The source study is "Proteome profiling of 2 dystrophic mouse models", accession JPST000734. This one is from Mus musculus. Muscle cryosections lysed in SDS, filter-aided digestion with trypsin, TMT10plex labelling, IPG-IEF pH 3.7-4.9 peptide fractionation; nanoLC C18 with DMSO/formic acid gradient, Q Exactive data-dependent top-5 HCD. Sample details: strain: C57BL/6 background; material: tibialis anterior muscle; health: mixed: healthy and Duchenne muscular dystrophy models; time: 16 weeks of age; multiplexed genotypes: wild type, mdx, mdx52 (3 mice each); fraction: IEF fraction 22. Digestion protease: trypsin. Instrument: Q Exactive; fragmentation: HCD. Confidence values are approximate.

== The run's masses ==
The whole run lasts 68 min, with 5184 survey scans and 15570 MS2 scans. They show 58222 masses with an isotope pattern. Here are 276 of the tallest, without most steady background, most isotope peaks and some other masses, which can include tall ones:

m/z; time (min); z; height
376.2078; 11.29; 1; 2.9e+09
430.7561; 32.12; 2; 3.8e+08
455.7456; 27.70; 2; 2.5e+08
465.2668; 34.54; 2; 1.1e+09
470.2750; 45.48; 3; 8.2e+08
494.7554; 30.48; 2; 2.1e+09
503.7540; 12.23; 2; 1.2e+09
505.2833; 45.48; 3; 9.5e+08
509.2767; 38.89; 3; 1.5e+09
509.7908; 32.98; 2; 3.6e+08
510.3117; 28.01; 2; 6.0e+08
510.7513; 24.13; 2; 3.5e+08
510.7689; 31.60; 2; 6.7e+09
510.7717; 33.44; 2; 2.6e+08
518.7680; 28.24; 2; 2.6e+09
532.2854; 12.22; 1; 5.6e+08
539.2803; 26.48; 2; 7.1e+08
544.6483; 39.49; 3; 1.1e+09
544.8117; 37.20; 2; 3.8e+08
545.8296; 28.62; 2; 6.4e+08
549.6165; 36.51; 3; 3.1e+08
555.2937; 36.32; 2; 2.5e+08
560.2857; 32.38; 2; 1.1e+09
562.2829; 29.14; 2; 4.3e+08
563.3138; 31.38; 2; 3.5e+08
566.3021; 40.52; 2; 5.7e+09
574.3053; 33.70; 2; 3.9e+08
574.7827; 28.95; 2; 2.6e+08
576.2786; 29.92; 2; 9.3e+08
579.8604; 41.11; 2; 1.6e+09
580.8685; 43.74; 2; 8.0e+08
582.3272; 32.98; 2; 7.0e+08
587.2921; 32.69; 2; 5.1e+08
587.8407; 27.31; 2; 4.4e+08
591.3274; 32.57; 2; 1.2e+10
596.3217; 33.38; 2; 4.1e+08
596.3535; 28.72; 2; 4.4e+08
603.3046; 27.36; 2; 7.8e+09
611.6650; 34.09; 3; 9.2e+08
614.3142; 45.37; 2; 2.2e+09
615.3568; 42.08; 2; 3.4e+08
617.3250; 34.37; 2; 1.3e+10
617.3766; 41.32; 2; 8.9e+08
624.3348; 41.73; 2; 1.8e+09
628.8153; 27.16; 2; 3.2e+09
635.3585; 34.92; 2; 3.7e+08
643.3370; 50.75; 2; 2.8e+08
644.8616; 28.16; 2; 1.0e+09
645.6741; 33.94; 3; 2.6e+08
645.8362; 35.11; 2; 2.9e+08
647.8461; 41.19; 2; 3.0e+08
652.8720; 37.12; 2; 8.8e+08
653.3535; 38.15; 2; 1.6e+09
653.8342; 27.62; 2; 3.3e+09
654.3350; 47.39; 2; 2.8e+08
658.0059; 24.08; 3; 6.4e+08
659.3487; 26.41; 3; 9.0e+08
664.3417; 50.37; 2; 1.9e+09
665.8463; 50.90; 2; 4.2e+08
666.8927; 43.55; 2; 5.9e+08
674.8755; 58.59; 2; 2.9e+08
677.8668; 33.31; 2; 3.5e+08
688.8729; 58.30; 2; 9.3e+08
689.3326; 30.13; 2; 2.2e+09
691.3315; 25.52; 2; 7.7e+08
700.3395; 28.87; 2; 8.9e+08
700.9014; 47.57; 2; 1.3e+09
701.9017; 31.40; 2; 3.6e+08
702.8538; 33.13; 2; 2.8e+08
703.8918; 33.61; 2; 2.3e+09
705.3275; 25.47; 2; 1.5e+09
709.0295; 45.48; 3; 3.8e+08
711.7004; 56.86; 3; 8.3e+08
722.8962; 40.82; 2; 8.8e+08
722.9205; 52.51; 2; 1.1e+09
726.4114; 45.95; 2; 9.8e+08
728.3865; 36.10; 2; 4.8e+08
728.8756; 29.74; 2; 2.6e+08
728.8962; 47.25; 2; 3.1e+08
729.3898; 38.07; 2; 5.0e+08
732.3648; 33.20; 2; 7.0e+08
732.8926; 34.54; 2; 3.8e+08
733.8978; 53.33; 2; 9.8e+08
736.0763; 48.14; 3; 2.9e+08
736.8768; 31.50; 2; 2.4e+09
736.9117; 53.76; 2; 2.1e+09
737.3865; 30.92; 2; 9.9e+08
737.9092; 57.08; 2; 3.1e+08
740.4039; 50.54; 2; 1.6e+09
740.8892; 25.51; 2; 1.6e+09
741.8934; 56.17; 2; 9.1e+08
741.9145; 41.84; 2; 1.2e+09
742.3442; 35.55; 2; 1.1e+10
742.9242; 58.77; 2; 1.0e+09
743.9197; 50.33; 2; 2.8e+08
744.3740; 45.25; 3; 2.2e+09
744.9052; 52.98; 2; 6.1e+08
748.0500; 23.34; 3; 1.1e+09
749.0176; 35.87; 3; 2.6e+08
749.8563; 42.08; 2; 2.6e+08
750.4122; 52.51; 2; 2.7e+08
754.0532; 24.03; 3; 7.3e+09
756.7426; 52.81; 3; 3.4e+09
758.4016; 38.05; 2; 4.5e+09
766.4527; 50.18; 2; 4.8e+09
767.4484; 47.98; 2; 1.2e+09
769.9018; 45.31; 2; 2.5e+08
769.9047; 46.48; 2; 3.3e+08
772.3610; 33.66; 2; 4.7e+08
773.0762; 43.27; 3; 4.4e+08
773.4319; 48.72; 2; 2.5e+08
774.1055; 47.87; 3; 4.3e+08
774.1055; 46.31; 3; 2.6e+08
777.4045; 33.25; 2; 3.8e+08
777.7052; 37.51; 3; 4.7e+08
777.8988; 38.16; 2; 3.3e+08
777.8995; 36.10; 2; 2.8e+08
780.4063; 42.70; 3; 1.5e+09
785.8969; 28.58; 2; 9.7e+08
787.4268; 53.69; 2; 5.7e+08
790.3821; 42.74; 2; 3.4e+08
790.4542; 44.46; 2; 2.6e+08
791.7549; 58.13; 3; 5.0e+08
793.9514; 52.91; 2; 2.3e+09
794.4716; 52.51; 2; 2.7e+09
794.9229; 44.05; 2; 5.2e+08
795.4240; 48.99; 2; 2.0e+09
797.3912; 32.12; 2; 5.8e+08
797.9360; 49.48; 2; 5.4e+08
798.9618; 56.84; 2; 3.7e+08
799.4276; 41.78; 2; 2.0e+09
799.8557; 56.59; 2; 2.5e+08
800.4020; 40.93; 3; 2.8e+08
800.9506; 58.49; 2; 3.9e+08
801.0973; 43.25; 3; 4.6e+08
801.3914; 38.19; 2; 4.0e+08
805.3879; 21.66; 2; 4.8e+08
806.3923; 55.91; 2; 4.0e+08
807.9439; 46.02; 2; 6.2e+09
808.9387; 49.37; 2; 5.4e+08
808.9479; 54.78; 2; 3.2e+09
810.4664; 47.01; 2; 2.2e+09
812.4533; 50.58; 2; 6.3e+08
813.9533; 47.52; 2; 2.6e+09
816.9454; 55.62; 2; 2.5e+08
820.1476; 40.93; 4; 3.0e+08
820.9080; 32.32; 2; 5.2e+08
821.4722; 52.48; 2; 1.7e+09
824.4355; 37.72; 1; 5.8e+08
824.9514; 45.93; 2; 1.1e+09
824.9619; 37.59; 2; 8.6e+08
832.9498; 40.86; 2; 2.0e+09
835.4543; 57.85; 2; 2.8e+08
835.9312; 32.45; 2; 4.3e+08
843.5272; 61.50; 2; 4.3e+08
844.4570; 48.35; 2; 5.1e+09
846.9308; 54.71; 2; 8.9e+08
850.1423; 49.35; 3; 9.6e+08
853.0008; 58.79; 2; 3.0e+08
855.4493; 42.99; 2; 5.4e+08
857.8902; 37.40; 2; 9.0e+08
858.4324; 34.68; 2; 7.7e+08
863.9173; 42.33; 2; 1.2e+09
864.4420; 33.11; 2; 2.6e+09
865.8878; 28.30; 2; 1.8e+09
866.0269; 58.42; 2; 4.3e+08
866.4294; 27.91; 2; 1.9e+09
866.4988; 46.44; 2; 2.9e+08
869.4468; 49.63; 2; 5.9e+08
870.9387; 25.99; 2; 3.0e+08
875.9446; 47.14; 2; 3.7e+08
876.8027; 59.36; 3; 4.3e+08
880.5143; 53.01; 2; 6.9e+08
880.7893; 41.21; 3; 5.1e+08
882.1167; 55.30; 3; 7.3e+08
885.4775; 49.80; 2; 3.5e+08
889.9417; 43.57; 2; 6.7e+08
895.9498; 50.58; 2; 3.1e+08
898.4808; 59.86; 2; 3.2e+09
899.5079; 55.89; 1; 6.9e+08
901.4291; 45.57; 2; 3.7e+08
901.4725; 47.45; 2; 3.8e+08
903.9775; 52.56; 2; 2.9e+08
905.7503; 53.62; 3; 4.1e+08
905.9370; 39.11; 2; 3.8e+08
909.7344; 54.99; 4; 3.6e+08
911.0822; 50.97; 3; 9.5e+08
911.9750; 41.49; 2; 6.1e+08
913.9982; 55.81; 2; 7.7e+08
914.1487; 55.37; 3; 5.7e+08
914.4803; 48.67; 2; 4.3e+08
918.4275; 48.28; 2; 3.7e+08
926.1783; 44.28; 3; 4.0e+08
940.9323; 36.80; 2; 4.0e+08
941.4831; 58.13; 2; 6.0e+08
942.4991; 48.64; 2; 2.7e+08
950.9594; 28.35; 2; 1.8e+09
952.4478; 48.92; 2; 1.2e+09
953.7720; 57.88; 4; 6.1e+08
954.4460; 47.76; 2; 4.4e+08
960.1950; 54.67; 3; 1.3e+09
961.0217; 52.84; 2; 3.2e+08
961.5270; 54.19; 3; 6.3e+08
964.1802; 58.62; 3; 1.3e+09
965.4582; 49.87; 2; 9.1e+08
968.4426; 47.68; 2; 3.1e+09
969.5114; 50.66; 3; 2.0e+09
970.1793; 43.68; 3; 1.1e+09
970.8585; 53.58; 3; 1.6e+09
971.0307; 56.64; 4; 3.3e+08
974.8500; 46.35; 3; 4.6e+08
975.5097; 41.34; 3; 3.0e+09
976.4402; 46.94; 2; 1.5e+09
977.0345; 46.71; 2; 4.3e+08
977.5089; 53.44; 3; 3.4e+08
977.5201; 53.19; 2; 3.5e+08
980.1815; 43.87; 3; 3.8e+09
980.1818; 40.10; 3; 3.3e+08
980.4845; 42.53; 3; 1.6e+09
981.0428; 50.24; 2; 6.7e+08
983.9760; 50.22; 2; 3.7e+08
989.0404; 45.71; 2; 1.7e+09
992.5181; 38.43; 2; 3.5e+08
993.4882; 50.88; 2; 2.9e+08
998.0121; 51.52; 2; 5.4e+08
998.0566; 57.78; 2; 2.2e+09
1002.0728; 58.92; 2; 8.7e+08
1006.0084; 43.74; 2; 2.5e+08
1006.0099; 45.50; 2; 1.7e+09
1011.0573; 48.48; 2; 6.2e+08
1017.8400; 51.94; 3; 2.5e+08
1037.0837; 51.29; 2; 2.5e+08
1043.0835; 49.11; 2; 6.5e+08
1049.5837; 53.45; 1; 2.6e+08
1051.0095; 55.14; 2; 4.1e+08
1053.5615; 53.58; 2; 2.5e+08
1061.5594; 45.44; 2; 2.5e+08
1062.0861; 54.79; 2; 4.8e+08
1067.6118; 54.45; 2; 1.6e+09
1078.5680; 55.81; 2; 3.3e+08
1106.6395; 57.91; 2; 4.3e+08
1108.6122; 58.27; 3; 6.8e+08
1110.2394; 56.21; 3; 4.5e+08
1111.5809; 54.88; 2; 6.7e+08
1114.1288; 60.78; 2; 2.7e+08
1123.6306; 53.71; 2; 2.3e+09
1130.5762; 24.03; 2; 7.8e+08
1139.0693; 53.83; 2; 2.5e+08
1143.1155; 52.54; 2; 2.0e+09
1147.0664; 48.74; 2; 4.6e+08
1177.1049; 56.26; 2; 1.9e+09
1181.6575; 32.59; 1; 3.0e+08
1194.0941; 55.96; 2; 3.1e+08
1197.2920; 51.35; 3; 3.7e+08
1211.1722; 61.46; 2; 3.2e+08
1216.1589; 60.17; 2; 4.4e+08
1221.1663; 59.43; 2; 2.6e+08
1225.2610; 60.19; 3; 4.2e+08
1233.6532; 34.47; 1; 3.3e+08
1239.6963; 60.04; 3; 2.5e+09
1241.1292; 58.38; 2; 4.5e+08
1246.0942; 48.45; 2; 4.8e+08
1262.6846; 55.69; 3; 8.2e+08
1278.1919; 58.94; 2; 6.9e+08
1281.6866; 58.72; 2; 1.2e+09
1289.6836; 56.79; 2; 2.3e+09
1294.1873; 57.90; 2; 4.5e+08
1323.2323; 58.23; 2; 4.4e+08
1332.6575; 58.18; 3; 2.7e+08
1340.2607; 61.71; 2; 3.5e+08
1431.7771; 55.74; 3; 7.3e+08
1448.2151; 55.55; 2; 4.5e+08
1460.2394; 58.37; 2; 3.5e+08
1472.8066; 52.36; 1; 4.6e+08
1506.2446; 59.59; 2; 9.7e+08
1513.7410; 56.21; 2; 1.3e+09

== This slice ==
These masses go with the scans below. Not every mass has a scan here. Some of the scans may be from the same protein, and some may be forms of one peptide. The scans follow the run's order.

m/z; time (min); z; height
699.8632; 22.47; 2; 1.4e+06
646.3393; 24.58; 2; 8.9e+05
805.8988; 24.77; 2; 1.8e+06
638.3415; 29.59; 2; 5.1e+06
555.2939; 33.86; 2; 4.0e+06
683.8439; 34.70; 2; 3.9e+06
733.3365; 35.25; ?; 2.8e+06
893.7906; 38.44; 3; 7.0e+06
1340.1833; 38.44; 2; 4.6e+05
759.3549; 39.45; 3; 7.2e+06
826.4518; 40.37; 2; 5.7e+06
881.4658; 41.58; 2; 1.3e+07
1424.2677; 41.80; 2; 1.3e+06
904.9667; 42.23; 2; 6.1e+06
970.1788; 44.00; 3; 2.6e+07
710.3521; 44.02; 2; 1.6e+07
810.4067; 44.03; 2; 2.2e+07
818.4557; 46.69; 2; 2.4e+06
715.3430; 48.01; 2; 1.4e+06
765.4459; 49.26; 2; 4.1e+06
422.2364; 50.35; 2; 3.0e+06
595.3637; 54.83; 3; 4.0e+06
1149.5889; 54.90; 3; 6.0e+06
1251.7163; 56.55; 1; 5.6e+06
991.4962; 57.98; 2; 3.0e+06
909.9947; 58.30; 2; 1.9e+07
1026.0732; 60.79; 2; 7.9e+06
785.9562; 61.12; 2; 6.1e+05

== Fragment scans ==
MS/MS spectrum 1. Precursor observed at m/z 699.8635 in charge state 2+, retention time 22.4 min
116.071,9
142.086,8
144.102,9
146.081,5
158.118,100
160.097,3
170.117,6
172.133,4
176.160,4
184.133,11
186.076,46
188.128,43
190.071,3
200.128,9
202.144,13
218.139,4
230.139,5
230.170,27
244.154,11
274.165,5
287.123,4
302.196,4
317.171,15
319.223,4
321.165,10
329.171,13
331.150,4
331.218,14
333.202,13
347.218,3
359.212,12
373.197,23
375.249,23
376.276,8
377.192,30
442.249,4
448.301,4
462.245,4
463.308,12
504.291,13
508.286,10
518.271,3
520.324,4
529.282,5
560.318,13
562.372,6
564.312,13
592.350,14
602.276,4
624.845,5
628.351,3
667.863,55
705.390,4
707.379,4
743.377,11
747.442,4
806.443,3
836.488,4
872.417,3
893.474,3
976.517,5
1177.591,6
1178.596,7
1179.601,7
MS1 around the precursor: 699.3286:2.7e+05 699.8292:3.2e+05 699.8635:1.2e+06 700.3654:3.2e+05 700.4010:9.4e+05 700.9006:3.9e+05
Rank 1: (+229.16)-EM(+15.99)SVDESK(+229.16) [probable, 90%]
Peak labels: y1 at 376.276, y2 at 463.308, y3 at 592.350, y4 at 707.379, y5 at 806.443, y6 at 893.474, b1 at 359.212, y7-CH4SO at 976.517, b2-CH4SO at 442.249, b3-CH4SO at 529.282, b4-CH4SO at 628.351, b5-CH4SO at 743.377, b6-CH4SO at 872.417, a1 at 331.218, precursor-CH4SO^2+ at 667.863, intact tag at 230.170

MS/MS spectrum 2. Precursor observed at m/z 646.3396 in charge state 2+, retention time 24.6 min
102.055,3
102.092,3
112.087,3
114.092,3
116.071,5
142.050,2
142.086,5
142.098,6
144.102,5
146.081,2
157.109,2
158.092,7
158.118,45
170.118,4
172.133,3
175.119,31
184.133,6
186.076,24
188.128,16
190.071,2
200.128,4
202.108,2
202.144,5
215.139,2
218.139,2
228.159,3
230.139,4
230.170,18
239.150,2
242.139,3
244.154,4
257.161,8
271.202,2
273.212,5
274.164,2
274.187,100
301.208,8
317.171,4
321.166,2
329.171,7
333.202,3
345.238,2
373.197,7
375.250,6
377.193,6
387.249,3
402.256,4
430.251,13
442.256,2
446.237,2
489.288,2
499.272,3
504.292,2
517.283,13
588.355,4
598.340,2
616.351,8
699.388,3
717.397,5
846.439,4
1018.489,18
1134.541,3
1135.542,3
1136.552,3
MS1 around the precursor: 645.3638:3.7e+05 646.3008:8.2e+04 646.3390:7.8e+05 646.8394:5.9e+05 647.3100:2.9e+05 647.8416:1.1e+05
Rank 1: (+229.16)-AESVTEGDVR [secure, 99%]
Peak labels: y1 at 175.119, y2 at 274.187, y4 at 446.237, b1 at 301.208, b2 at 430.251, b3 at 517.283, b4 at 616.351, b5 at 717.397, b6 at 846.439, b8 at 1018.489, y1-H2O at 157.109, y1-NH3 at 158.092, y2-NH3 at 257.161, b3-H2O at 499.272, b4-H2O at 598.340, b5-H2O at 699.388, a1 at 273.212, a2 at 402.256, a3 at 489.288, a4 at 588.355, E immonium at 102.055, R-NH3 immonium at 112.087, intact tag at 230.170

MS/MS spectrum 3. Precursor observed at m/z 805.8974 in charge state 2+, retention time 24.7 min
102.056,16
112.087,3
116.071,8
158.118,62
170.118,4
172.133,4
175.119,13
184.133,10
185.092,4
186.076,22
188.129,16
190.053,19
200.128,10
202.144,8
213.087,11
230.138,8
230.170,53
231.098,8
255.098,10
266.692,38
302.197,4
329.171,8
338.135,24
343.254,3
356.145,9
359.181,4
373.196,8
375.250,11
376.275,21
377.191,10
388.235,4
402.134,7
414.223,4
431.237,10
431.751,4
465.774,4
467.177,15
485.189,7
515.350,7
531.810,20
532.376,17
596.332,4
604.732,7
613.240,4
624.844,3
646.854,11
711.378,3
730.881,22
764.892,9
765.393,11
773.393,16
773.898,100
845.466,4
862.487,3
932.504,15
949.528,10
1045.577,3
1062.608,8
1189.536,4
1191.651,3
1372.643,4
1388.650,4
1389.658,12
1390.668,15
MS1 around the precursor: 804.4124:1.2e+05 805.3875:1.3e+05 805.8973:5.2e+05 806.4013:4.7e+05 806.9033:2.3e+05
Rank 1: (+42.01)-M(+15.99)ETELSSQDRK(+229.16) [secure, 99%]
Peak labels: y1 at 376.275, y2 at 532.376, y5 at 862.487, y5^2+ at 431.751, y6 at 949.528, y7 at 1062.608, y7^2+ at 531.810, y8 at 1191.651, y8^2+ at 596.332, y9^2+ at 646.854, y10^2+ at 711.378, b1 at 190.053, y2-NH3 at 515.350, y5-NH3 at 845.466, y6-NH3 at 932.504, y7-NH3 at 1045.577, b2-CH4SO at 255.098, b3-CH4SO at 356.145, b3-H2O at 402.134, b4-CH4SO at 485.189, precursor-CH4SO^2+ at 773.898, E immonium at 102.056, R-NH3 immonium at 112.087, intact tag at 230.170

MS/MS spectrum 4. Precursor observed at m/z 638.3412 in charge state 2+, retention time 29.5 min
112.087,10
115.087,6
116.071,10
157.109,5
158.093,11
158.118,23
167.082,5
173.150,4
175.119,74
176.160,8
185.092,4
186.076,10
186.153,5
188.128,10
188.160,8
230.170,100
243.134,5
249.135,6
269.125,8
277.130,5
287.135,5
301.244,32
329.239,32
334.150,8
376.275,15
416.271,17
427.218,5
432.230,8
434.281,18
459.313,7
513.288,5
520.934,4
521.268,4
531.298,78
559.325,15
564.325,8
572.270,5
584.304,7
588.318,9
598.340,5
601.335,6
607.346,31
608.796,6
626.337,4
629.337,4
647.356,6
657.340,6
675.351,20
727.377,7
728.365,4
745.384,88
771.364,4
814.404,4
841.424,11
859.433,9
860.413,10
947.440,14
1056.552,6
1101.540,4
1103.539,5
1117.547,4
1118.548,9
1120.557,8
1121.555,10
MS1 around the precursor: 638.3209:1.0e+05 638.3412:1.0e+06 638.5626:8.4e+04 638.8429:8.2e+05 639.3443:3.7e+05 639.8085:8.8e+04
Rank 1: (+229.16)-VSN(+0.98)GSPSLER [secure, 99%]
Peak labels: y1 at 175.119, y5 at 601.335, y7 at 745.384, y8 at 860.413, y9 at 947.440, b1 at 329.239, b2 at 416.271, b3 at 531.298, b4 at 588.318, b5 at 675.351, b7 at 859.433, y1-H2O at 157.109, y1-NH3 at 158.093, y2-NH3 at 287.135, y5-NH3 at 584.304, y7-H2O at 727.377, y7-NH3 at 728.365, b3-H2O at 513.288, b5-H2O at 657.340, b7-H2O at 841.424, a1 at 301.244, a5 at 647.356, precursor-H2O^2+ at 629.337, internal SP-H2O at 167.082, internal SP at 185.092, internal LE at 243.134, internal PSLE at 427.218, R-NH3 immonium at 112.087, intact tag at 230.170

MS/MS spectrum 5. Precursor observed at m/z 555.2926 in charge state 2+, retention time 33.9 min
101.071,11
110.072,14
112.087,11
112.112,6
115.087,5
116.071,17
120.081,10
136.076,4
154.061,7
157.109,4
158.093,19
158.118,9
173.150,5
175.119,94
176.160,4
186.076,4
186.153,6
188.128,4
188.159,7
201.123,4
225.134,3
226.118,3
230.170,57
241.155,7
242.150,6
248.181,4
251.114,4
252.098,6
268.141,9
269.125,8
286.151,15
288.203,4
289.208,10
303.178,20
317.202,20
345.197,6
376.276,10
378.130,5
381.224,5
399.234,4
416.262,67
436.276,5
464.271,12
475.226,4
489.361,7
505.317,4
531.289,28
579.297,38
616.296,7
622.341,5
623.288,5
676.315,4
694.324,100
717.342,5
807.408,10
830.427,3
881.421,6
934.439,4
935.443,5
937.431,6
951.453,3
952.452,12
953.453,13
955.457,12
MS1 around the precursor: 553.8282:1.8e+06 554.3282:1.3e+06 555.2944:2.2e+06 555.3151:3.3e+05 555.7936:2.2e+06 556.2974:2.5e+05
Rank 1: (+229.16)-SFDDLQR [secure, 99%]
Peak labels: y1 at 175.119, y2 at 303.178, y3 at 416.262, y4 at 531.289, b1 at 317.202, b2 at 464.271, b3 at 579.297, b4 at 694.324, b5 at 807.408, y1-H2O at 157.109, y1-NH3 at 158.093, y2-NH3 at 286.151, y3-NH3 at 399.234, b4-H2O at 676.315, a1 at 289.208, a2 at 436.276, internal LQ at 242.150, internal FDD at 378.130, Q immonium at 101.071, R-NH3 immonium at 112.087, F immonium at 120.081, intact tag at 230.170

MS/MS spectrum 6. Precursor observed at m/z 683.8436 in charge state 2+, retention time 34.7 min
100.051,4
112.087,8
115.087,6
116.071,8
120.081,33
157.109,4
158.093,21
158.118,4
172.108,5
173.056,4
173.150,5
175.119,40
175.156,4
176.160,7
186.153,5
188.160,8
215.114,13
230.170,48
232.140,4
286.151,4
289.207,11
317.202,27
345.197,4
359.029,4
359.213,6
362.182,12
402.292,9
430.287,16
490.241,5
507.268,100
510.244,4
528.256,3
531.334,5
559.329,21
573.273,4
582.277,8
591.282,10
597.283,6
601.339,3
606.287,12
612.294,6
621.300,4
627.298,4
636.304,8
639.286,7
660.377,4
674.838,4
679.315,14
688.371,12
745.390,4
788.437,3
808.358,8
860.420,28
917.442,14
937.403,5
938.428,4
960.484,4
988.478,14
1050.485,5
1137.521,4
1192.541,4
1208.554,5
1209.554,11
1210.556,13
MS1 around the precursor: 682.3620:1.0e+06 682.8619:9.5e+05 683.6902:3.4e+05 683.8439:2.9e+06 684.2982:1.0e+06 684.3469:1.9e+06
Rank 1: (+229.16)-SIEEGDGAFGR [secure, 99%]
Peak labels: y1 at 175.119, y2 at 232.140, y5 at 507.268, y7 at 679.315, y8 at 808.358, y9 at 937.403, y10 at 1050.485, b1 at 317.202, b2 at 430.287, b3 at 559.329, b4 at 688.371, b5 at 745.390, b6 at 860.420, b7 at 917.442, b8 at 988.478, y1-H2O at 157.109, y1-NH3 at 158.093, y2-NH3 at 215.114, y3-NH3 at 362.182, y5-NH3 at 490.241, a1 at 289.207, a2 at 402.292, a3 at 531.334, a4 at 660.377, a8 at 960.484, precursor-H2O^2+ at 674.838, internal GD at 173.056, R-NH3 immonium at 112.087, F immonium at 120.081, intact tag at 230.170

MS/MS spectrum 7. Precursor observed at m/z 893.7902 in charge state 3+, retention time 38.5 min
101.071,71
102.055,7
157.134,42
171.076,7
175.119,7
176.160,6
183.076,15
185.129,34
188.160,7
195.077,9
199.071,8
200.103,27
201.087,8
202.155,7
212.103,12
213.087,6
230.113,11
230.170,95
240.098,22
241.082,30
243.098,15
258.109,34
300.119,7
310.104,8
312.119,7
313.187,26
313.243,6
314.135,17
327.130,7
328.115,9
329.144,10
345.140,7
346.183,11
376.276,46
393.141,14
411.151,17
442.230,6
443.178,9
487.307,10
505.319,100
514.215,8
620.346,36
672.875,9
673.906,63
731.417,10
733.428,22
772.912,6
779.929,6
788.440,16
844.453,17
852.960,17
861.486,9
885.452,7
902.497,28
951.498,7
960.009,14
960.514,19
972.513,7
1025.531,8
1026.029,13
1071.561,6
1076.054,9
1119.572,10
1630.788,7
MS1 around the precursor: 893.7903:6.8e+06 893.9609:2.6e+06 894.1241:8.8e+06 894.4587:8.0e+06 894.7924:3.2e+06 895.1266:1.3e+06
Rank 1: LAQESTMDVENDK(+229.16)QQLDEK(+229.16) [secure, 99%]
Peak labels: y1 at 376.276, y2 at 505.319, y3 at 620.346, y4 at 733.428, y5 at 861.486, y7^2+ at 673.906, y8^2+ at 731.417, y9^2+ at 788.440, y10^2+ at 852.960, y11^2+ at 902.497, y12^2+ at 960.009, y13^2+ at 1025.531, y14^2+ at 1076.054, y15^2+ at 1119.572, b2 at 185.129, b3 at 313.187, b4 at 442.230, y2-H2O at 487.307, y6-NH3 at 972.513, y9-NH3^2+ at 779.929, y12-NH3^2+ at 951.498, a2 at 157.134, internal AQ at 200.103, internal QE-CO at 230.113, internal QE-H2O at 240.098, internal QE at 258.109, internal QES-H2O at 327.130, internal AQE at 329.144, internal QES at 345.140, Q immonium at 101.071, E immonium at 102.055, intact tag at 230.170, y12^2+ isotope at 960.514, y13^2+ isotope at 1026.029

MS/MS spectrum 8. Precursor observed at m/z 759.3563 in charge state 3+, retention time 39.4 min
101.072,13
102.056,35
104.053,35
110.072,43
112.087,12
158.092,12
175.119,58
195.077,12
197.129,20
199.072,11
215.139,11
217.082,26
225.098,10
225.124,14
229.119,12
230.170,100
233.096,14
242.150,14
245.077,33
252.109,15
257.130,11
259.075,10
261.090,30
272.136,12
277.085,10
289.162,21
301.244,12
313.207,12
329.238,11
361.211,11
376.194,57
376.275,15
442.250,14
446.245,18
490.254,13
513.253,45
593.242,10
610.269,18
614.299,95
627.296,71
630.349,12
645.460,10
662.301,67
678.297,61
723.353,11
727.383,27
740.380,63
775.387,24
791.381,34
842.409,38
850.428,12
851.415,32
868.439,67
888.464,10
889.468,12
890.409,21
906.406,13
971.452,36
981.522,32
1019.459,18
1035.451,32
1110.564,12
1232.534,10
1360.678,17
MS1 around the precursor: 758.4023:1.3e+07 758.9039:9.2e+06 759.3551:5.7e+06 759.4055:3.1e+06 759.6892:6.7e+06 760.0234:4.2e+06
Rank 1: (+229.16)-MEGDLN(+0.98)EM(+15.99)EIQLNHSNR [secure, 98%]
Peak labels: y1 at 175.119, y2 at 289.162, y3 at 376.194, y4 at 513.253, y4^2+ at 257.130, y5 at 627.296, y6 at 740.380, y7 at 868.439, y8 at 981.522, y9 at 1110.564, b1 at 361.211, b2 at 490.254, b4 at 662.301, b5 at 775.387, b6 at 890.409, b7 at 1019.459, y1-NH3 at 158.092, y2-NH3 at 272.136, y5-NH3 at 610.269, y6-NH3 at 723.353, y7-H2O at 850.428, y7-NH3 at 851.415, internal N(+0.98)E-CO at 217.082, internal HS at 225.098, internal DL at 229.119, internal IQ at 242.150, internal N(+0.98)E at 245.077, internal NH at 252.109, internal EM(+15.99)-H2O at 259.075, internal EM(+15.99) at 277.085, Q immonium at 101.072, E immonium at 102.056, M immonium at 104.053, H immonium at 110.072, R-NH3 immonium at 112.087, intact tag at 230.170

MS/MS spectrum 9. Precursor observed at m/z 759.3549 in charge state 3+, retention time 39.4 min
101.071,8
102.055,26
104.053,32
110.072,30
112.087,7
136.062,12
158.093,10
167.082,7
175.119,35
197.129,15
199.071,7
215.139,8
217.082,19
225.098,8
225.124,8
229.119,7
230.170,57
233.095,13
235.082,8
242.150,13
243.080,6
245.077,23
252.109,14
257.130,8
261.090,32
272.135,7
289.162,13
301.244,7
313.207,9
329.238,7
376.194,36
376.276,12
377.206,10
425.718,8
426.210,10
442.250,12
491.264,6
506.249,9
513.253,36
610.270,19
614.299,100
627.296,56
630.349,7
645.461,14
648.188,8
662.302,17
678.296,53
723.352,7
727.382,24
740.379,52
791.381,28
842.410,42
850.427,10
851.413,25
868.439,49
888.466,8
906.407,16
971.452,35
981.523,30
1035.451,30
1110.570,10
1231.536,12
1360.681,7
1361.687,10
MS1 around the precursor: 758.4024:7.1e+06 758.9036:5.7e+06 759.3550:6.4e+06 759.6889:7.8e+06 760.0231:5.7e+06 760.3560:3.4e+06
Same precursor as scan 8 and at about the same time. A modification may sit on another residue here, which would move the fragments between the two sites. The peaks in common include scan 8's y3, y4, y4^2+, y5, y6, y7, y8 and y9.
Rank 1: (+229.16)-M(+15.99)EGDLN(+0.98)EMEIQLNHSNR [secure, 99%]
Peak labels: y1 at 175.119, y2 at 289.162, y3 at 376.194, y4 at 513.253, y4^2+ at 257.130, y5 at 627.296, y6 at 740.379, y7 at 868.439, y8 at 981.523, y8^2+ at 491.264, y9 at 1110.570, b1 at 377.206, b2 at 506.249, b4 at 678.296, b5 at 791.381, b6 at 906.407, b7 at 1035.451, y1-NH3 at 158.093, y2-NH3 at 272.135, y5-NH3 at 610.270, y6-NH3 at 723.352, y7-H2O at 850.427, y7-NH3 at 851.413, y7-H2O^2+ at 425.718, y7-NH3^2+ at 426.210, b2-CH4SO at 442.250, b4-CH4SO at 614.299, b5-CH4SO at 727.382, b6-CH4SO at 842.410, b7-CH4SO at 971.452, b9-CH4SO at 1231.536, internal N(+0.98)E-CO at 217.082, internal HS at 225.098, internal DL at 229.119, internal EM-CO at 233.095, internal IQ at 242.150, internal EM-H2O at 243.080, internal N(+0.98)E at 245.077, internal NH at 252.109, internal EM at 261.090, Q immonium at 101.071, E immonium at 102.055, M immonium at 104.053, H immonium at 110.072, R-NH3 immonium at 112.087, intact tag at 230.170

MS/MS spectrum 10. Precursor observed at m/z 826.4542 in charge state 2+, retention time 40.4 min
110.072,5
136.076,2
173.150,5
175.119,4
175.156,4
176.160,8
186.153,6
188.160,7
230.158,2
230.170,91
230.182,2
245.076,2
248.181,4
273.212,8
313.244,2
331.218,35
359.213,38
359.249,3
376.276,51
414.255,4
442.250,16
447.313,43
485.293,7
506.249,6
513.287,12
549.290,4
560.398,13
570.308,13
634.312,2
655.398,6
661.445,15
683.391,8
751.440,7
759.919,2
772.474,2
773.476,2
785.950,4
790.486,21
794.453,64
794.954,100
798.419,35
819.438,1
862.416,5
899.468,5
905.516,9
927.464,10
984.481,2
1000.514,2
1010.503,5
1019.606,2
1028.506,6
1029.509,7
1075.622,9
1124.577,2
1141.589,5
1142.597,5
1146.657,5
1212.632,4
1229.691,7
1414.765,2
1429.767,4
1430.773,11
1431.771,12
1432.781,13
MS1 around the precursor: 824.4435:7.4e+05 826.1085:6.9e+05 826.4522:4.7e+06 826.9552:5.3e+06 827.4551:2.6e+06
Rank 1: (+229.16)-EM(+15.99)AGLDETIAK(+229.16) [secure, 99%]
Peak labels: y1 at 376.276, y2 at 447.313, y3 at 560.398, y4 at 661.445, y5 at 790.486, y6 at 905.516, y8 at 1075.622, y9 at 1146.657, b1 at 359.213, b2 at 506.249, b4 at 634.312, b6 at 862.416, y1-NH3 at 359.249, y5-H2O at 772.474, y10-CH4SO at 1229.691, b2-CH4SO at 442.250, b3-CH4SO at 513.287, b4-CH4SO at 570.308, b5-CH4SO at 683.391, b6-CH4SO at 798.419, b7-CH4SO at 927.464, b8-CH4SO at 1028.506, b9-CH4SO at 1141.589, b10-CH4SO at 1212.632, a1 at 331.218, a3 at 549.290, precursor-CH4SO^2+ at 794.453, intact tag at 230.170, precursor-CH4SO^2+ isotope at 794.954, b8-CH4SO isotope at 1029.509, b9-CH4SO isotope at 1142.597

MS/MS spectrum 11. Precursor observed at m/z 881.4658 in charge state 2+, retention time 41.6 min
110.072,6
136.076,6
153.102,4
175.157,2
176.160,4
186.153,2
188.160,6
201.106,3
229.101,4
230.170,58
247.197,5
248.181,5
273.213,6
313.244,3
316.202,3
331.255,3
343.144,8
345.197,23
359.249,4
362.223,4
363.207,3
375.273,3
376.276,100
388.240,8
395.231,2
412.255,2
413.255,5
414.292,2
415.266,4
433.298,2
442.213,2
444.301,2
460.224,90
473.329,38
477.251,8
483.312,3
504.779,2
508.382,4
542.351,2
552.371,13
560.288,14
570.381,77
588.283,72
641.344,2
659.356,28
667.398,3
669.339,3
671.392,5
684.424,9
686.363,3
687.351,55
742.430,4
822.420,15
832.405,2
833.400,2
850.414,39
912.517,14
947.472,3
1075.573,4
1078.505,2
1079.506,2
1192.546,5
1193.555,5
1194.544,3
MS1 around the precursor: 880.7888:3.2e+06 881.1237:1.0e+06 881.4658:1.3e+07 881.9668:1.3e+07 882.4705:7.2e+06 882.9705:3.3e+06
Rank 1: (+229.16)-DDQVYPMNPPK(+229.16) [secure, 99%]
Peak labels: y1 at 376.276, y2 at 473.329, y3 at 570.381, y4 at 684.424, y6 at 912.517, y7 at 1075.573, b1 at 345.197, b2 at 460.224, b3 at 588.283, b4 at 687.351, b5 at 850.414, b6 at 947.472, b7 at 1078.505, b8 at 1192.546, y1-NH3 at 359.249, y3-H2O at 552.371, y4-NH3 at 667.398, b2-H2O at 442.213, b4-H2O at 669.339, b5-H2O at 832.405, a3 at 560.288, a4 at 659.356, a5 at 822.420, internal PM-CO at 201.106, internal PM at 229.101, internal PMN at 343.144, Y immonium at 136.076, intact tag at 230.170, b5-H2O isotope at 833.400, b7 isotope at 1079.506, b8 isotope at 1193.555

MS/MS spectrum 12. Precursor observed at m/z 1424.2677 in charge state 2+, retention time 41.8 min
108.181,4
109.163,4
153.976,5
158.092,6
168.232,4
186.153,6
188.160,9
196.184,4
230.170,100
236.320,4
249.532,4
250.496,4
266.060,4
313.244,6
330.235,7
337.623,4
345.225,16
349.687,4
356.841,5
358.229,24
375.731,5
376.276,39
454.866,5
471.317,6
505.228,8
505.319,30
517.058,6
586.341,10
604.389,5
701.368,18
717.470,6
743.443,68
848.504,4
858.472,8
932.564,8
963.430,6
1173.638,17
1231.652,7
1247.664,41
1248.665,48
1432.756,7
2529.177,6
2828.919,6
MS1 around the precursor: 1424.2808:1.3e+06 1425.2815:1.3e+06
Rank 1: (+229.16)-QLDDK(+229.16)DEEINQQSQLVEK(+229.16) as its M+1 isotope [uncertain, 40%]; (+229.16)-QLDDK(+229.16)DEEIN(+0.98)QQSQLVEK(+229.16) [outside chance, 20%]; (+229.16)-QLDDK(+229.16)DEEINQQ(+0.98)SQLVEK(+229.16) [outside chance, 20%]; (+229.16)-QLDDK(+229.16)DEEINQ(+0.98)QSQLVEK(+229.16) [outside chance, 15%]
The 1 Da shift has two readings: isotope or deamidation.
Peak labels (best match): y1 at 376.276, y2 at 505.319, y3 at 604.389, y4 at 717.470, y6 at 932.564, b1 at 358.229, b2 at 471.317, b3 at 586.341, b4 at 701.368, a1 at 330.235, intact tag at 230.170

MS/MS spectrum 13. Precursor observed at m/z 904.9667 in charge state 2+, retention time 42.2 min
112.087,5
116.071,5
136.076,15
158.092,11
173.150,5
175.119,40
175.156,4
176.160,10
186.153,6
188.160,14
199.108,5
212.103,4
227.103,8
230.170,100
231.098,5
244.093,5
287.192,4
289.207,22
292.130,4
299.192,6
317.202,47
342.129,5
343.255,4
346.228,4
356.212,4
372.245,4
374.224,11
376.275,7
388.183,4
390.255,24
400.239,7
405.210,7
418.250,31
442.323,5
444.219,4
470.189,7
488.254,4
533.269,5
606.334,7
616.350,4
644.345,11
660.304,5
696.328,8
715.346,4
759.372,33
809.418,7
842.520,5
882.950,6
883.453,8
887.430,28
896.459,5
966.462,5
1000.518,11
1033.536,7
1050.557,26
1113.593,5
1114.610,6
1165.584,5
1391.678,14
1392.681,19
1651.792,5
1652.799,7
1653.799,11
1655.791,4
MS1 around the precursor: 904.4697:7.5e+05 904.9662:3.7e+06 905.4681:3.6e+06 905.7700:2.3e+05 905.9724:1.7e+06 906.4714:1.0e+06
Rank 1: (+229.16)-STPEDQILYQTER [secure, 99%]
Peak labels: y1 at 175.119, y3 at 405.210, y4 at 533.269, y5 at 696.328, y6 at 809.418, y8 at 1050.557, y9 at 1165.584, y11 at 1391.678, b1 at 317.202, b2 at 418.250, b4 at 644.345, b5 at 759.372, b6 at 887.430, b7 at 1000.518, b8 at 1113.593, y1-NH3 at 158.092, y3-NH3 at 388.183, y8-NH3 at 1033.536, b2-H2O at 400.239, a1 at 289.207, a2 at 390.255, a4 at 616.350, precursor-NH3^2+ at 896.459, internal TP at 199.108, internal PE at 227.103, internal TE at 231.098, internal DQ at 244.093, internal YQ at 292.130, internal PED at 342.129, internal PEDQ at 470.189, R-NH3 immonium at 112.087, Y immonium at 136.076, intact tag at 230.170, y11 isotope at 1392.681

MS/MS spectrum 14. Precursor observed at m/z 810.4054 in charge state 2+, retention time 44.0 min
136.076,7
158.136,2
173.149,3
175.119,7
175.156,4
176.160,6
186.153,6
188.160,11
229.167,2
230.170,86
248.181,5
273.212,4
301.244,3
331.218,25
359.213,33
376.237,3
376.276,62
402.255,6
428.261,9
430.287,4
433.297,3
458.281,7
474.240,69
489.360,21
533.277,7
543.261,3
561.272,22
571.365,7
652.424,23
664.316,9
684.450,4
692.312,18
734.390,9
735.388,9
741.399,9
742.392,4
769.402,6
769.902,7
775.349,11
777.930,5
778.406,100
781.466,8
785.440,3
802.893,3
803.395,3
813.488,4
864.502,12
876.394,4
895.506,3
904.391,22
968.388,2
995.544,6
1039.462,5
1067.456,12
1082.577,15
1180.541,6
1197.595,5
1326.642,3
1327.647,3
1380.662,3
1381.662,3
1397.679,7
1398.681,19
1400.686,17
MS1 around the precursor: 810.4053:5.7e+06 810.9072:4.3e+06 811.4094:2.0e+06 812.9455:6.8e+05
Rank 1: (+229.16)-EDSMM(+15.99)EYLK(+229.16) [secure, 98%]
Peak labels: y1 at 376.276, y2 at 489.360, y3 at 652.424, y4 at 781.466, b1 at 359.213, b2 at 474.240, b3 at 561.272, b4 at 692.312, b6 at 968.388, y5-CH4SO at 864.502, y6-CH4SO at 995.544, y7-CH4SO at 1082.577, y8-CH4SO at 1197.595, b3-H2O at 543.261, b5-CH4SO at 775.349, b6-CH4SO at 904.391, b7-CH4SO at 1067.456, b8-CH4SO at 1180.541, a1 at 331.218, a3 at 533.277, a4 at 664.316, precursor-CH4SO^2+ at 778.406, Y immonium at 136.076, intact tag at 230.170

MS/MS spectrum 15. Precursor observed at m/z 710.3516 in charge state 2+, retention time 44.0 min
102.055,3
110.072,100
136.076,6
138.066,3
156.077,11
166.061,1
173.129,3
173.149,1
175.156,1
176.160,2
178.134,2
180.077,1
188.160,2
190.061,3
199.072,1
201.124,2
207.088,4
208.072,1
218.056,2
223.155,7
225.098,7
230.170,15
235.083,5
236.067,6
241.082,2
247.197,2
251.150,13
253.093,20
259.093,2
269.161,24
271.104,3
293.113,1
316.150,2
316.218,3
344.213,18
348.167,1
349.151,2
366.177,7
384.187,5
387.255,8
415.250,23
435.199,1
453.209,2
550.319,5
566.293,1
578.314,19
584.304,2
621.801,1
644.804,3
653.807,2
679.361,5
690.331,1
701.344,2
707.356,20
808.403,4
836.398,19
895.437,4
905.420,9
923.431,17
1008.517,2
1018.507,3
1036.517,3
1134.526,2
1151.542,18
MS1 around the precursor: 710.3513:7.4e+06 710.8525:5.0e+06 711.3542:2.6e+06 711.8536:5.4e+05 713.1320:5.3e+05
Rank 1: (+229.16)-NAYEESLDHL [secure, 99%]
Peak labels: y2 at 269.161, y3 at 384.187, y5 at 584.304, b1 at 344.213, b2 at 415.250, b3 at 578.314, b4 at 707.356, b5 at 836.398, b6 at 923.431, b7 at 1036.517, b8 at 1151.542, b9^2+ at 644.804, y2-H2O at 251.150, y3-H2O at 366.177, y5-H2O at 566.293, y6-H2O^2+ at 348.167, b4-NH3 at 690.331, b6-H2O at 905.420, b7-H2O at 1018.507, a1 at 316.218, a2 at 387.255, a3 at 550.319, a4 at 679.361, a5 at 808.403, a6 at 895.437, a7 at 1008.517, precursor-H2O^2+ at 701.344, internal SL-CO at 173.129, internal SL at 201.124, internal DH-CO at 225.098, internal EE-H2O at 241.082, internal DH at 253.093, internal EE at 259.093, internal YE at 293.113, internal SLD at 316.150, internal SLDH at 453.209, E immonium at 102.055, H immonium at 110.072, Y immonium at 136.076, intact tag at 230.170

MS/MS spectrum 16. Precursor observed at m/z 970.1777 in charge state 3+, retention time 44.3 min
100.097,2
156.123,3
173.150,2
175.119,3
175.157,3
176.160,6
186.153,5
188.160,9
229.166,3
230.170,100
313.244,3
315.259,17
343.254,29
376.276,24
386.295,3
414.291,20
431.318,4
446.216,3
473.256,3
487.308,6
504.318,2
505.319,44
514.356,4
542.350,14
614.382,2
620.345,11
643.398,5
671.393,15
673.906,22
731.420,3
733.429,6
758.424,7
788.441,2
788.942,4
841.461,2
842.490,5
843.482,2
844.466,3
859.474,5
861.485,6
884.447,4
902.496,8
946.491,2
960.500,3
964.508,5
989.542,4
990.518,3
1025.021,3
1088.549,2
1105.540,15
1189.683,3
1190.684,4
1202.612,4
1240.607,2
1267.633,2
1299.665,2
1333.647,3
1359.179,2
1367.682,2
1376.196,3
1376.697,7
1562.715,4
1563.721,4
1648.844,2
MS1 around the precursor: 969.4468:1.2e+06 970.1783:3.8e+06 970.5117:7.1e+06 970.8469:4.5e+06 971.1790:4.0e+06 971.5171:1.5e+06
Against scan 7, this peptide measures about 229.16 Da heavier. Shared peaks include scan 7's y2, y3, y4, y5, y7^2+, y8^2+, y9^2+ and y11^2+. Shifted by that mass: that scan's b2 to 414.291, b3 to 542.350, b4 to 671.393.
Rank 1: (+229.16)-LAQESTMDVENDK(+229.16)QQLDEK(+229.16) [secure, 99%]
Peak labels: y1 at 376.276, y2 at 505.319, y3 at 620.345, y4 at 733.429, y5 at 861.485, y6 at 989.542, y7^2+ at 673.906, y8^2+ at 731.420, y9^2+ at 788.441, y11^2+ at 902.496, b1 at 343.254, b2 at 414.291, b3 at 542.350, b4 at 671.393, b5 at 758.424, b6 at 859.474, b7 at 990.518, b8 at 1105.540, b10 at 1333.647, b12 at 1562.715, b13^2+ at 960.500, b15^2+ at 1088.549, b17^2+ at 1202.612, y2-H2O at 487.308, y5-H2O at 843.482, y5-NH3 at 844.466, b6-H2O at 841.461, a1 at 315.259, a2 at 386.295, a3 at 514.356, a4 at 643.398, precursor-NH3^3+ at 964.508, internal K(+229.16)QQ at 614.382, intact tag at 230.170, y9^2+ isotope at 788.942, b12 isotope at 1563.721

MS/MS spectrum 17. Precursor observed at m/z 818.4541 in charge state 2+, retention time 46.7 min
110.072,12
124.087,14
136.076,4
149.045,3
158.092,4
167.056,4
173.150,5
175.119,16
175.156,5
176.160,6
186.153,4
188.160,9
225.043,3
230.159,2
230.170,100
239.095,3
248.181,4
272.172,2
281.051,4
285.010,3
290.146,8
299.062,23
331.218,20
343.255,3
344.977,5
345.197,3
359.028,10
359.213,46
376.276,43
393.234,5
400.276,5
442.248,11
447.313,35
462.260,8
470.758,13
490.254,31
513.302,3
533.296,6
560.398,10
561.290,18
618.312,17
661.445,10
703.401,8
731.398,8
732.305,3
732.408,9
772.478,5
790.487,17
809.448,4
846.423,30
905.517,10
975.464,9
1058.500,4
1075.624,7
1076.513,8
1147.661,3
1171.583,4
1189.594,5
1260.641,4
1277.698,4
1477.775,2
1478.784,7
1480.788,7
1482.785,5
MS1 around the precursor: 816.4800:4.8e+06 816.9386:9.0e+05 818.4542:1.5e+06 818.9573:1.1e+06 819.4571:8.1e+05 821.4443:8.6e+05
Against scan 10, the neutral mass is about 16.00 Da lighter. Shared peaks include scan 10's b1, y1, y2, y3, y4, y5, y6 and y8. Moved by the same mass: scan 10's b2 to 490.254, b4 to 618.312, b6 to 846.423.
Rank 1: (+229.16)-EMAGLDETIAK(+229.16) [secure, 99%]
Peak labels: y1 at 376.276, y2 at 447.313, y3 at 560.398, y4 at 661.445, y5 at 790.487, y6 at 905.517, y8 at 1075.624, y10 at 1277.698, b1 at 359.213, b2 at 490.254, b3 at 561.290, b4 at 618.312, b5 at 731.398, b6 at 846.423, b7 at 975.464, b8 at 1076.513, b9 at 1189.594, b10 at 1260.641, y5-H2O at 772.478, b8-H2O at 1058.500, b9-H2O at 1171.583, a1 at 331.218, a2 at 462.260, a3 at 533.296, a5 at 703.401, precursor-H2O^2+ at 809.448, intact tag at 230.170

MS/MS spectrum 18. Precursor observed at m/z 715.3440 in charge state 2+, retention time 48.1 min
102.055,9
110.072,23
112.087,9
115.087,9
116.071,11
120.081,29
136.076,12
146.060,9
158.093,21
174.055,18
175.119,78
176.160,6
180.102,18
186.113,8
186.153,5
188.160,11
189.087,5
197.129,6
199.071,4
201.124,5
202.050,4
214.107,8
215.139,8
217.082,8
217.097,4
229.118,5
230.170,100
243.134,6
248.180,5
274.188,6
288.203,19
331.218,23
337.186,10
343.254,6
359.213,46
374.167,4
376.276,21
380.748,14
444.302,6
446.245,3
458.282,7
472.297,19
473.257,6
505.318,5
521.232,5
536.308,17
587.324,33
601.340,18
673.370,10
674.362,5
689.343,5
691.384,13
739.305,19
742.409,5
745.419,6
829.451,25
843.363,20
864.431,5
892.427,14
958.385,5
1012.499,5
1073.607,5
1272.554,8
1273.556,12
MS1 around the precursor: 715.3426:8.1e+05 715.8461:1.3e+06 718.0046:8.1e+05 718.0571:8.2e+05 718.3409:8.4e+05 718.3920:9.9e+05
Rank 1: (+229.16)-EIDSW(+31.99)FSER [probable, 90%]
Peak labels: y1 at 175.119, y6 at 843.363, y7 at 958.385, b1 at 359.213, b2 at 472.297, b3 at 587.324, b4 at 674.362, b5 at 892.427, y1-NH3 at 158.093, y3-NH3 at 374.167, y4-NH3 at 521.232, y5-NH3 at 739.305, a1 at 331.218, a2 at 444.302, a5 at 864.431, E immonium at 102.055, R-NH3 immonium at 112.087, F immonium at 120.081, intact tag at 230.170

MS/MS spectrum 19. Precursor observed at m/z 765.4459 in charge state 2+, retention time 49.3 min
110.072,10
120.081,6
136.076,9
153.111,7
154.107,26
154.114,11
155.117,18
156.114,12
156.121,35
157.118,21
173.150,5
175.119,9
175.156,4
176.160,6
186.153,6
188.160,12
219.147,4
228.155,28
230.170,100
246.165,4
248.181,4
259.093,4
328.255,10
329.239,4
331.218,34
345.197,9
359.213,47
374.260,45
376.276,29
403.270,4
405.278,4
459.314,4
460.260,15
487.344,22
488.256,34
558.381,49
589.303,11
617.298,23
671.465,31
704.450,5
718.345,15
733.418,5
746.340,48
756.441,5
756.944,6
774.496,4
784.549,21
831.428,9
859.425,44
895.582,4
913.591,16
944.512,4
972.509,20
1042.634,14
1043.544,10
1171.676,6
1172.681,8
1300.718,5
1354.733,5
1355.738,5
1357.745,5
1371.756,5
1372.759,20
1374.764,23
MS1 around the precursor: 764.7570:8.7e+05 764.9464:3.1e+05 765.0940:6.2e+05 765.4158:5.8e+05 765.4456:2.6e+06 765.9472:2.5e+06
Rank 1: (+229.16)-EEEELIS(-18.01)LK(+229.16) [probable, 90%]
Peak labels: y1 at 376.276, y3 at 558.381, y4 at 671.465, y5 at 784.549, y6 at 913.591, y7 at 1042.634, y8 at 1171.676, b1 at 359.213, b2 at 488.256, b3 at 617.298, b4 at 746.340, b5 at 859.425, b6 at 972.509, y6-H2O at 895.582, a1 at 331.218, a2 at 460.260, a3 at 589.303, a4 at 718.345, a5 at 831.428, a6 at 944.512, precursor-H2O^2+ at 756.441, internal EE at 259.093, intact tag at 230.170, precursor-H2O^2+ isotope at 756.944, y8 isotope at 1172.681

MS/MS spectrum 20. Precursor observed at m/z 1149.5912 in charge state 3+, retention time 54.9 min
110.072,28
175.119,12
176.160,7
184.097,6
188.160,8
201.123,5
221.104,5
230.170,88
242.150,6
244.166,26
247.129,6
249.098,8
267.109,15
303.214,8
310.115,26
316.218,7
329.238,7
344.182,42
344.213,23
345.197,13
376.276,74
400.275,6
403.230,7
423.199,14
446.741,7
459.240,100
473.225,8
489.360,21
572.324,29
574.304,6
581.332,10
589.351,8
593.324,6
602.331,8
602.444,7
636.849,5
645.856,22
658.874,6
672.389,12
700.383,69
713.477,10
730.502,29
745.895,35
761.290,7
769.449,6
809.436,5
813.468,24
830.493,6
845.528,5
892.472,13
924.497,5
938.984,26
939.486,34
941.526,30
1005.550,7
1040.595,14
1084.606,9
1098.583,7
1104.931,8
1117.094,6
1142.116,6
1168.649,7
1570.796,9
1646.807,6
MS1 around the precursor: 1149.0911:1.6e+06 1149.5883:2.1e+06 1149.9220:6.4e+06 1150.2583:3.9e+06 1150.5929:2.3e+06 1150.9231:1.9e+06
Rank 1: (+229.16)-NDLQLQVQSEADSLADAEERC(+57.02)DQLIK(+229.16) [secure, 99%]
Peak labels: y1 at 376.276, y2 at 489.360, y3 at 602.444, y4 at 730.502, y5 at 845.528, y7^2+ at 581.332, y8^2+ at 645.856, y10^2+ at 745.895, y14^2+ at 938.984, b1 at 344.213, b2 at 459.240, b3 at 572.324, b4 at 700.383, b5 at 813.468, b6 at 941.526, b7 at 1040.595, b8 at 1168.649, b12 at 1570.796, y4-NH3 at 713.477, y8-H2O^2+ at 636.849, b6-NH3 at 924.497, a1 at 316.218, a4 at 672.389, internal SL at 201.123, internal LQ at 242.150, intact tag at 230.170, y14^2+ isotope at 939.486

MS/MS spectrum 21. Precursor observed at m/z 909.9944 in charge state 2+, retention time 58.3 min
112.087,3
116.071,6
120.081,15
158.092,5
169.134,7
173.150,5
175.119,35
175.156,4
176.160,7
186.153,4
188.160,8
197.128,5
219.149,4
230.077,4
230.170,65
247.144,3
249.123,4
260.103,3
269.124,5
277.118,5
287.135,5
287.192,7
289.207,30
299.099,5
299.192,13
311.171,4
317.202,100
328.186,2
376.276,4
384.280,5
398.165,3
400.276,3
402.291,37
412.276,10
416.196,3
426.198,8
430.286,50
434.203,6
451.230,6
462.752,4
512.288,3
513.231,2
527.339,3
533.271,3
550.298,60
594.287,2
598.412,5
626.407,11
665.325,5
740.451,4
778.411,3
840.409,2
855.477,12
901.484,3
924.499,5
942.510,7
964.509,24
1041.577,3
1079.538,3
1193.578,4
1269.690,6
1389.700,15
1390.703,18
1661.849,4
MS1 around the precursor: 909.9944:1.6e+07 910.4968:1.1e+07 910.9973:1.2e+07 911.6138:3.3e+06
Rank 1: (+229.16)-SLPVNDSVLDVFER [secure, 99%]
Peak labels: y1 at 175.119, y3 at 451.230, y4 at 550.298, y5 at 665.325, y6 at 778.411, y8 at 964.509, y9 at 1079.538, y10 at 1193.578, y12 at 1389.700, b1 at 317.202, b2 at 430.286, b3 at 527.339, b4 at 626.407, b5 at 740.451, b6 at 855.477, b7 at 942.510, b8 at 1041.577, b10 at 1269.690, y1-NH3 at 158.092, y2-NH3 at 287.135, y3-NH3 at 434.203, y4-NH3 at 533.271, b2-H2O at 412.276, b7-H2O at 924.499, a1 at 289.207, a2 at 402.291, a4 at 598.412, precursor-NH3^2+ at 901.484, internal PV-CO at 169.134, internal PV at 197.128, internal VF-CO at 219.149, internal ND at 230.077, internal VF at 247.144, internal FE-CO at 249.123, internal FE at 277.118, internal PVN at 311.171, internal VLD at 328.186, internal PVND at 426.198, internal PVNDS at 513.231, R-NH3 immonium at 112.087, F immonium at 120.081, intact tag at 230.170, y12 isotope at 1390.703

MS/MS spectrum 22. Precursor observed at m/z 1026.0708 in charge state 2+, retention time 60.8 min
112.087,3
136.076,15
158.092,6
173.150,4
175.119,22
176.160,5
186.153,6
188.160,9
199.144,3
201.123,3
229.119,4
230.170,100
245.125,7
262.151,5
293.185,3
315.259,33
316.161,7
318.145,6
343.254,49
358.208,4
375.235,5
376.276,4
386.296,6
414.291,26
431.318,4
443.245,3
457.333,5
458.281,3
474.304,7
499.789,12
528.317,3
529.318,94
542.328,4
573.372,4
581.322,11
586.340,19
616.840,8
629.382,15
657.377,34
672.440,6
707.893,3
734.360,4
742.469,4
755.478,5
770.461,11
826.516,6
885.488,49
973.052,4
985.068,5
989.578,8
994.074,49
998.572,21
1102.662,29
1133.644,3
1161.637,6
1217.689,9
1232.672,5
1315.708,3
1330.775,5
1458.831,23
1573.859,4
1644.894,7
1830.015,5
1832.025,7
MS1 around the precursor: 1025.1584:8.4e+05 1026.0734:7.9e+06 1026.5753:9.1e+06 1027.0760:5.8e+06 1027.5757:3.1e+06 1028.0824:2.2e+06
Rank 1: (+229.16)-LADGAIDLYAM(+15.99)VVVLSR [secure, 99%]
Peak labels: y1 at 175.119, y2 at 262.151, y3 at 375.235, y4 at 474.304, y5 at 573.372, y6 at 672.440, b1 at 343.254, b2 at 414.291, b3 at 529.318, b4 at 586.340, b5 at 657.377, b6 at 770.461, b7 at 885.488, b8 at 998.572, b9 at 1161.637, b10 at 1232.672, y1-NH3 at 158.092, y2-NH3 at 245.125, y3-NH3 at 358.208, y7-CH4SO at 755.478, y8-CH4SO at 826.516, y9-CH4SO at 989.578, y10-CH4SO at 1102.662, y11-CH4SO at 1217.689, y12-CH4SO at 1330.775, y14-CH4SO at 1458.831, y15-CH4SO at 1573.859, y16-CH4SO at 1644.894, b11-CH4SO at 1315.708, a1 at 315.259, a2 at 386.296, a5 at 629.382, a6 at 742.469, a9 at 1133.644, precursor-CH4SO^2+ at 994.074, internal VV at 199.144, internal LS at 201.123, internal ID at 229.119, R-NH3 immonium at 112.087, Y immonium at 136.076, intact tag at 230.170

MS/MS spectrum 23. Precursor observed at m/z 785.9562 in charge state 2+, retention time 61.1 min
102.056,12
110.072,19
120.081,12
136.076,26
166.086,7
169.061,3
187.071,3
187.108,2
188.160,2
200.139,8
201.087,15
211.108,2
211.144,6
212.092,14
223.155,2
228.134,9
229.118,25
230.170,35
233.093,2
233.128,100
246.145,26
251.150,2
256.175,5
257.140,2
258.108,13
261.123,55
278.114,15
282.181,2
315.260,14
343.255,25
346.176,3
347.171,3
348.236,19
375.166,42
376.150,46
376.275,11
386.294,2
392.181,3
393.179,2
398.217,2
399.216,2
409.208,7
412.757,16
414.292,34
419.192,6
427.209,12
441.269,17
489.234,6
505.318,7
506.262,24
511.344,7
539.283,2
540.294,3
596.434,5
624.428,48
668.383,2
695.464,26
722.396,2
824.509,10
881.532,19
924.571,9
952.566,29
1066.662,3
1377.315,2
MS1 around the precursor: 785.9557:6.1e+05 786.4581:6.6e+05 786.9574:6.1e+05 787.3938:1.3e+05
Rank 1: (+229.16)-IAPLAEGALPYNL [secure, 99%]
Peak labels: y2 at 246.145, y3 at 409.208, y4 at 506.262, b1 at 343.255, b2 at 414.292, b3 at 511.344, b4 at 624.428, b5 at 695.464, b6 at 824.509, b7 at 881.532, b8 at 952.566, y2-H2O at 228.134, y2-NH3 at 229.118, y3-NH3 at 392.181, y4-NH3 at 489.234, a1 at 315.260, a2 at 386.294, a4 at 596.434, a8 at 924.571, internal AEG at 258.108, internal APL at 282.181, internal PYN at 375.166, internal PLAEGA at 539.283, E immonium at 102.056, Y immonium at 136.076, intact tag at 230.170

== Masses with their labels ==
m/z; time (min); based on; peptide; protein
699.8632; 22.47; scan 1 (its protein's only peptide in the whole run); (+229.16)-EM(+15.99)SVDESK(+229.16); Lmod1 (rests on one peptide)
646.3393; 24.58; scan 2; (+229.16)-AESVTEGDVR; Dlst
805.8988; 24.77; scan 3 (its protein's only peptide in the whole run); (+42.01)-M(+15.99)ETELSSQDRK(+229.16); Atg13 (rests on one peptide)
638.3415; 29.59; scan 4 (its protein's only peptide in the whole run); (+229.16)-VSN(+0.98)GSPSLER; Cdkn1b (rests on one peptide)
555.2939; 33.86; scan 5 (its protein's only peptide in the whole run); (+229.16)-SFDDLQR; Pdgfb (rests on one peptide)
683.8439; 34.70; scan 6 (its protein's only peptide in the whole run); (+229.16)-SIEEGDGAFGR; Gigyf1 (rests on one peptide)
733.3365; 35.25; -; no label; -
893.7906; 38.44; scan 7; LAQESTMDVENDK(+229.16)QQLDEK(+229.16); Myh1
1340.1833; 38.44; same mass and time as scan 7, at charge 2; LAQESTMDVENDK(+229.16)QQLDEK(+229.16); Myh1
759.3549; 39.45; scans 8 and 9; (+229.16)-M(+15.99)EGDLN(+0.98)EMEIQLNHSNR; Myh1 (or a close relative)
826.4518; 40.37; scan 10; (+229.16)-EM(+15.99)AGLDETIAK(+229.16); Myh1 (or a close relative)
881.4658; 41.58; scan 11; (+229.16)-DDQVYPMNPPK(+229.16); Myh1
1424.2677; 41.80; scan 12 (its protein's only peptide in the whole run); (+229.16)-QLDDK(+229.16)DEEINQQSQLVEK(+229.16) as its M+1 isotope (uncertain); Kif5b (rests on one peptide)
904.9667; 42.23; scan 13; (+229.16)-STPEDQILYQTER; Mlec
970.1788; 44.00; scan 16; (+229.16)-LAQESTMDVENDK(+229.16)QQLDEK(+229.16); Myh1
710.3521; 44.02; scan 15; (+229.16)-NAYEESLDHL; Myh1 (or a close relative)
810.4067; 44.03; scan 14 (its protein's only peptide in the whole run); (+229.16)-EDSMM(+15.99)EYLK(+229.16); Rdx (rests on one peptide)
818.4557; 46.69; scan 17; (+229.16)-EMAGLDETIAK(+229.16); Myh1 (or a close relative)
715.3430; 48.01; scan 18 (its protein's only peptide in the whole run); (+229.16)-EIDSW(+31.99)FSER; Zhx2 (rests on one peptide)
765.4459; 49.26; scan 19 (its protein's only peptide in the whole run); (+229.16)-EEEELIS(-18.01)LK(+229.16); Tnnt2 (rests on one peptide)
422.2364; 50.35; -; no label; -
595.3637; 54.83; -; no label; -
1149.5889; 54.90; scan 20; (+229.16)-NDLQLQVQSEADSLADAEERC(+57.02)DQLIK(+229.16); Myh1
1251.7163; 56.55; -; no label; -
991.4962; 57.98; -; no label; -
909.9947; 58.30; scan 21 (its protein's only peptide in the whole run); (+229.16)-SLPVNDSVLDVFER; C8g (rests on one peptide)
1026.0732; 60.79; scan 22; (+229.16)-LADGAIDLYAM(+15.99)VVVLSR; Acadvl
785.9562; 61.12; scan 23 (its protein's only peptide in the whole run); (+229.16)-IAPLAEGALPYNL; Slc25a12 (rests on one peptide)

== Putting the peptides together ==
- Scans 7, 8, 9, 10, 11, 15, 16, 17 and 20: 6 peptides of Myosin-1 (Myh1, Q5SX40). These scans cover residues 74-84, 892-917, 988-998, 1068-1086, 1493-1502 and 1625-1641 of its 1942 residues. 3 of the peptides could also come from a close relative.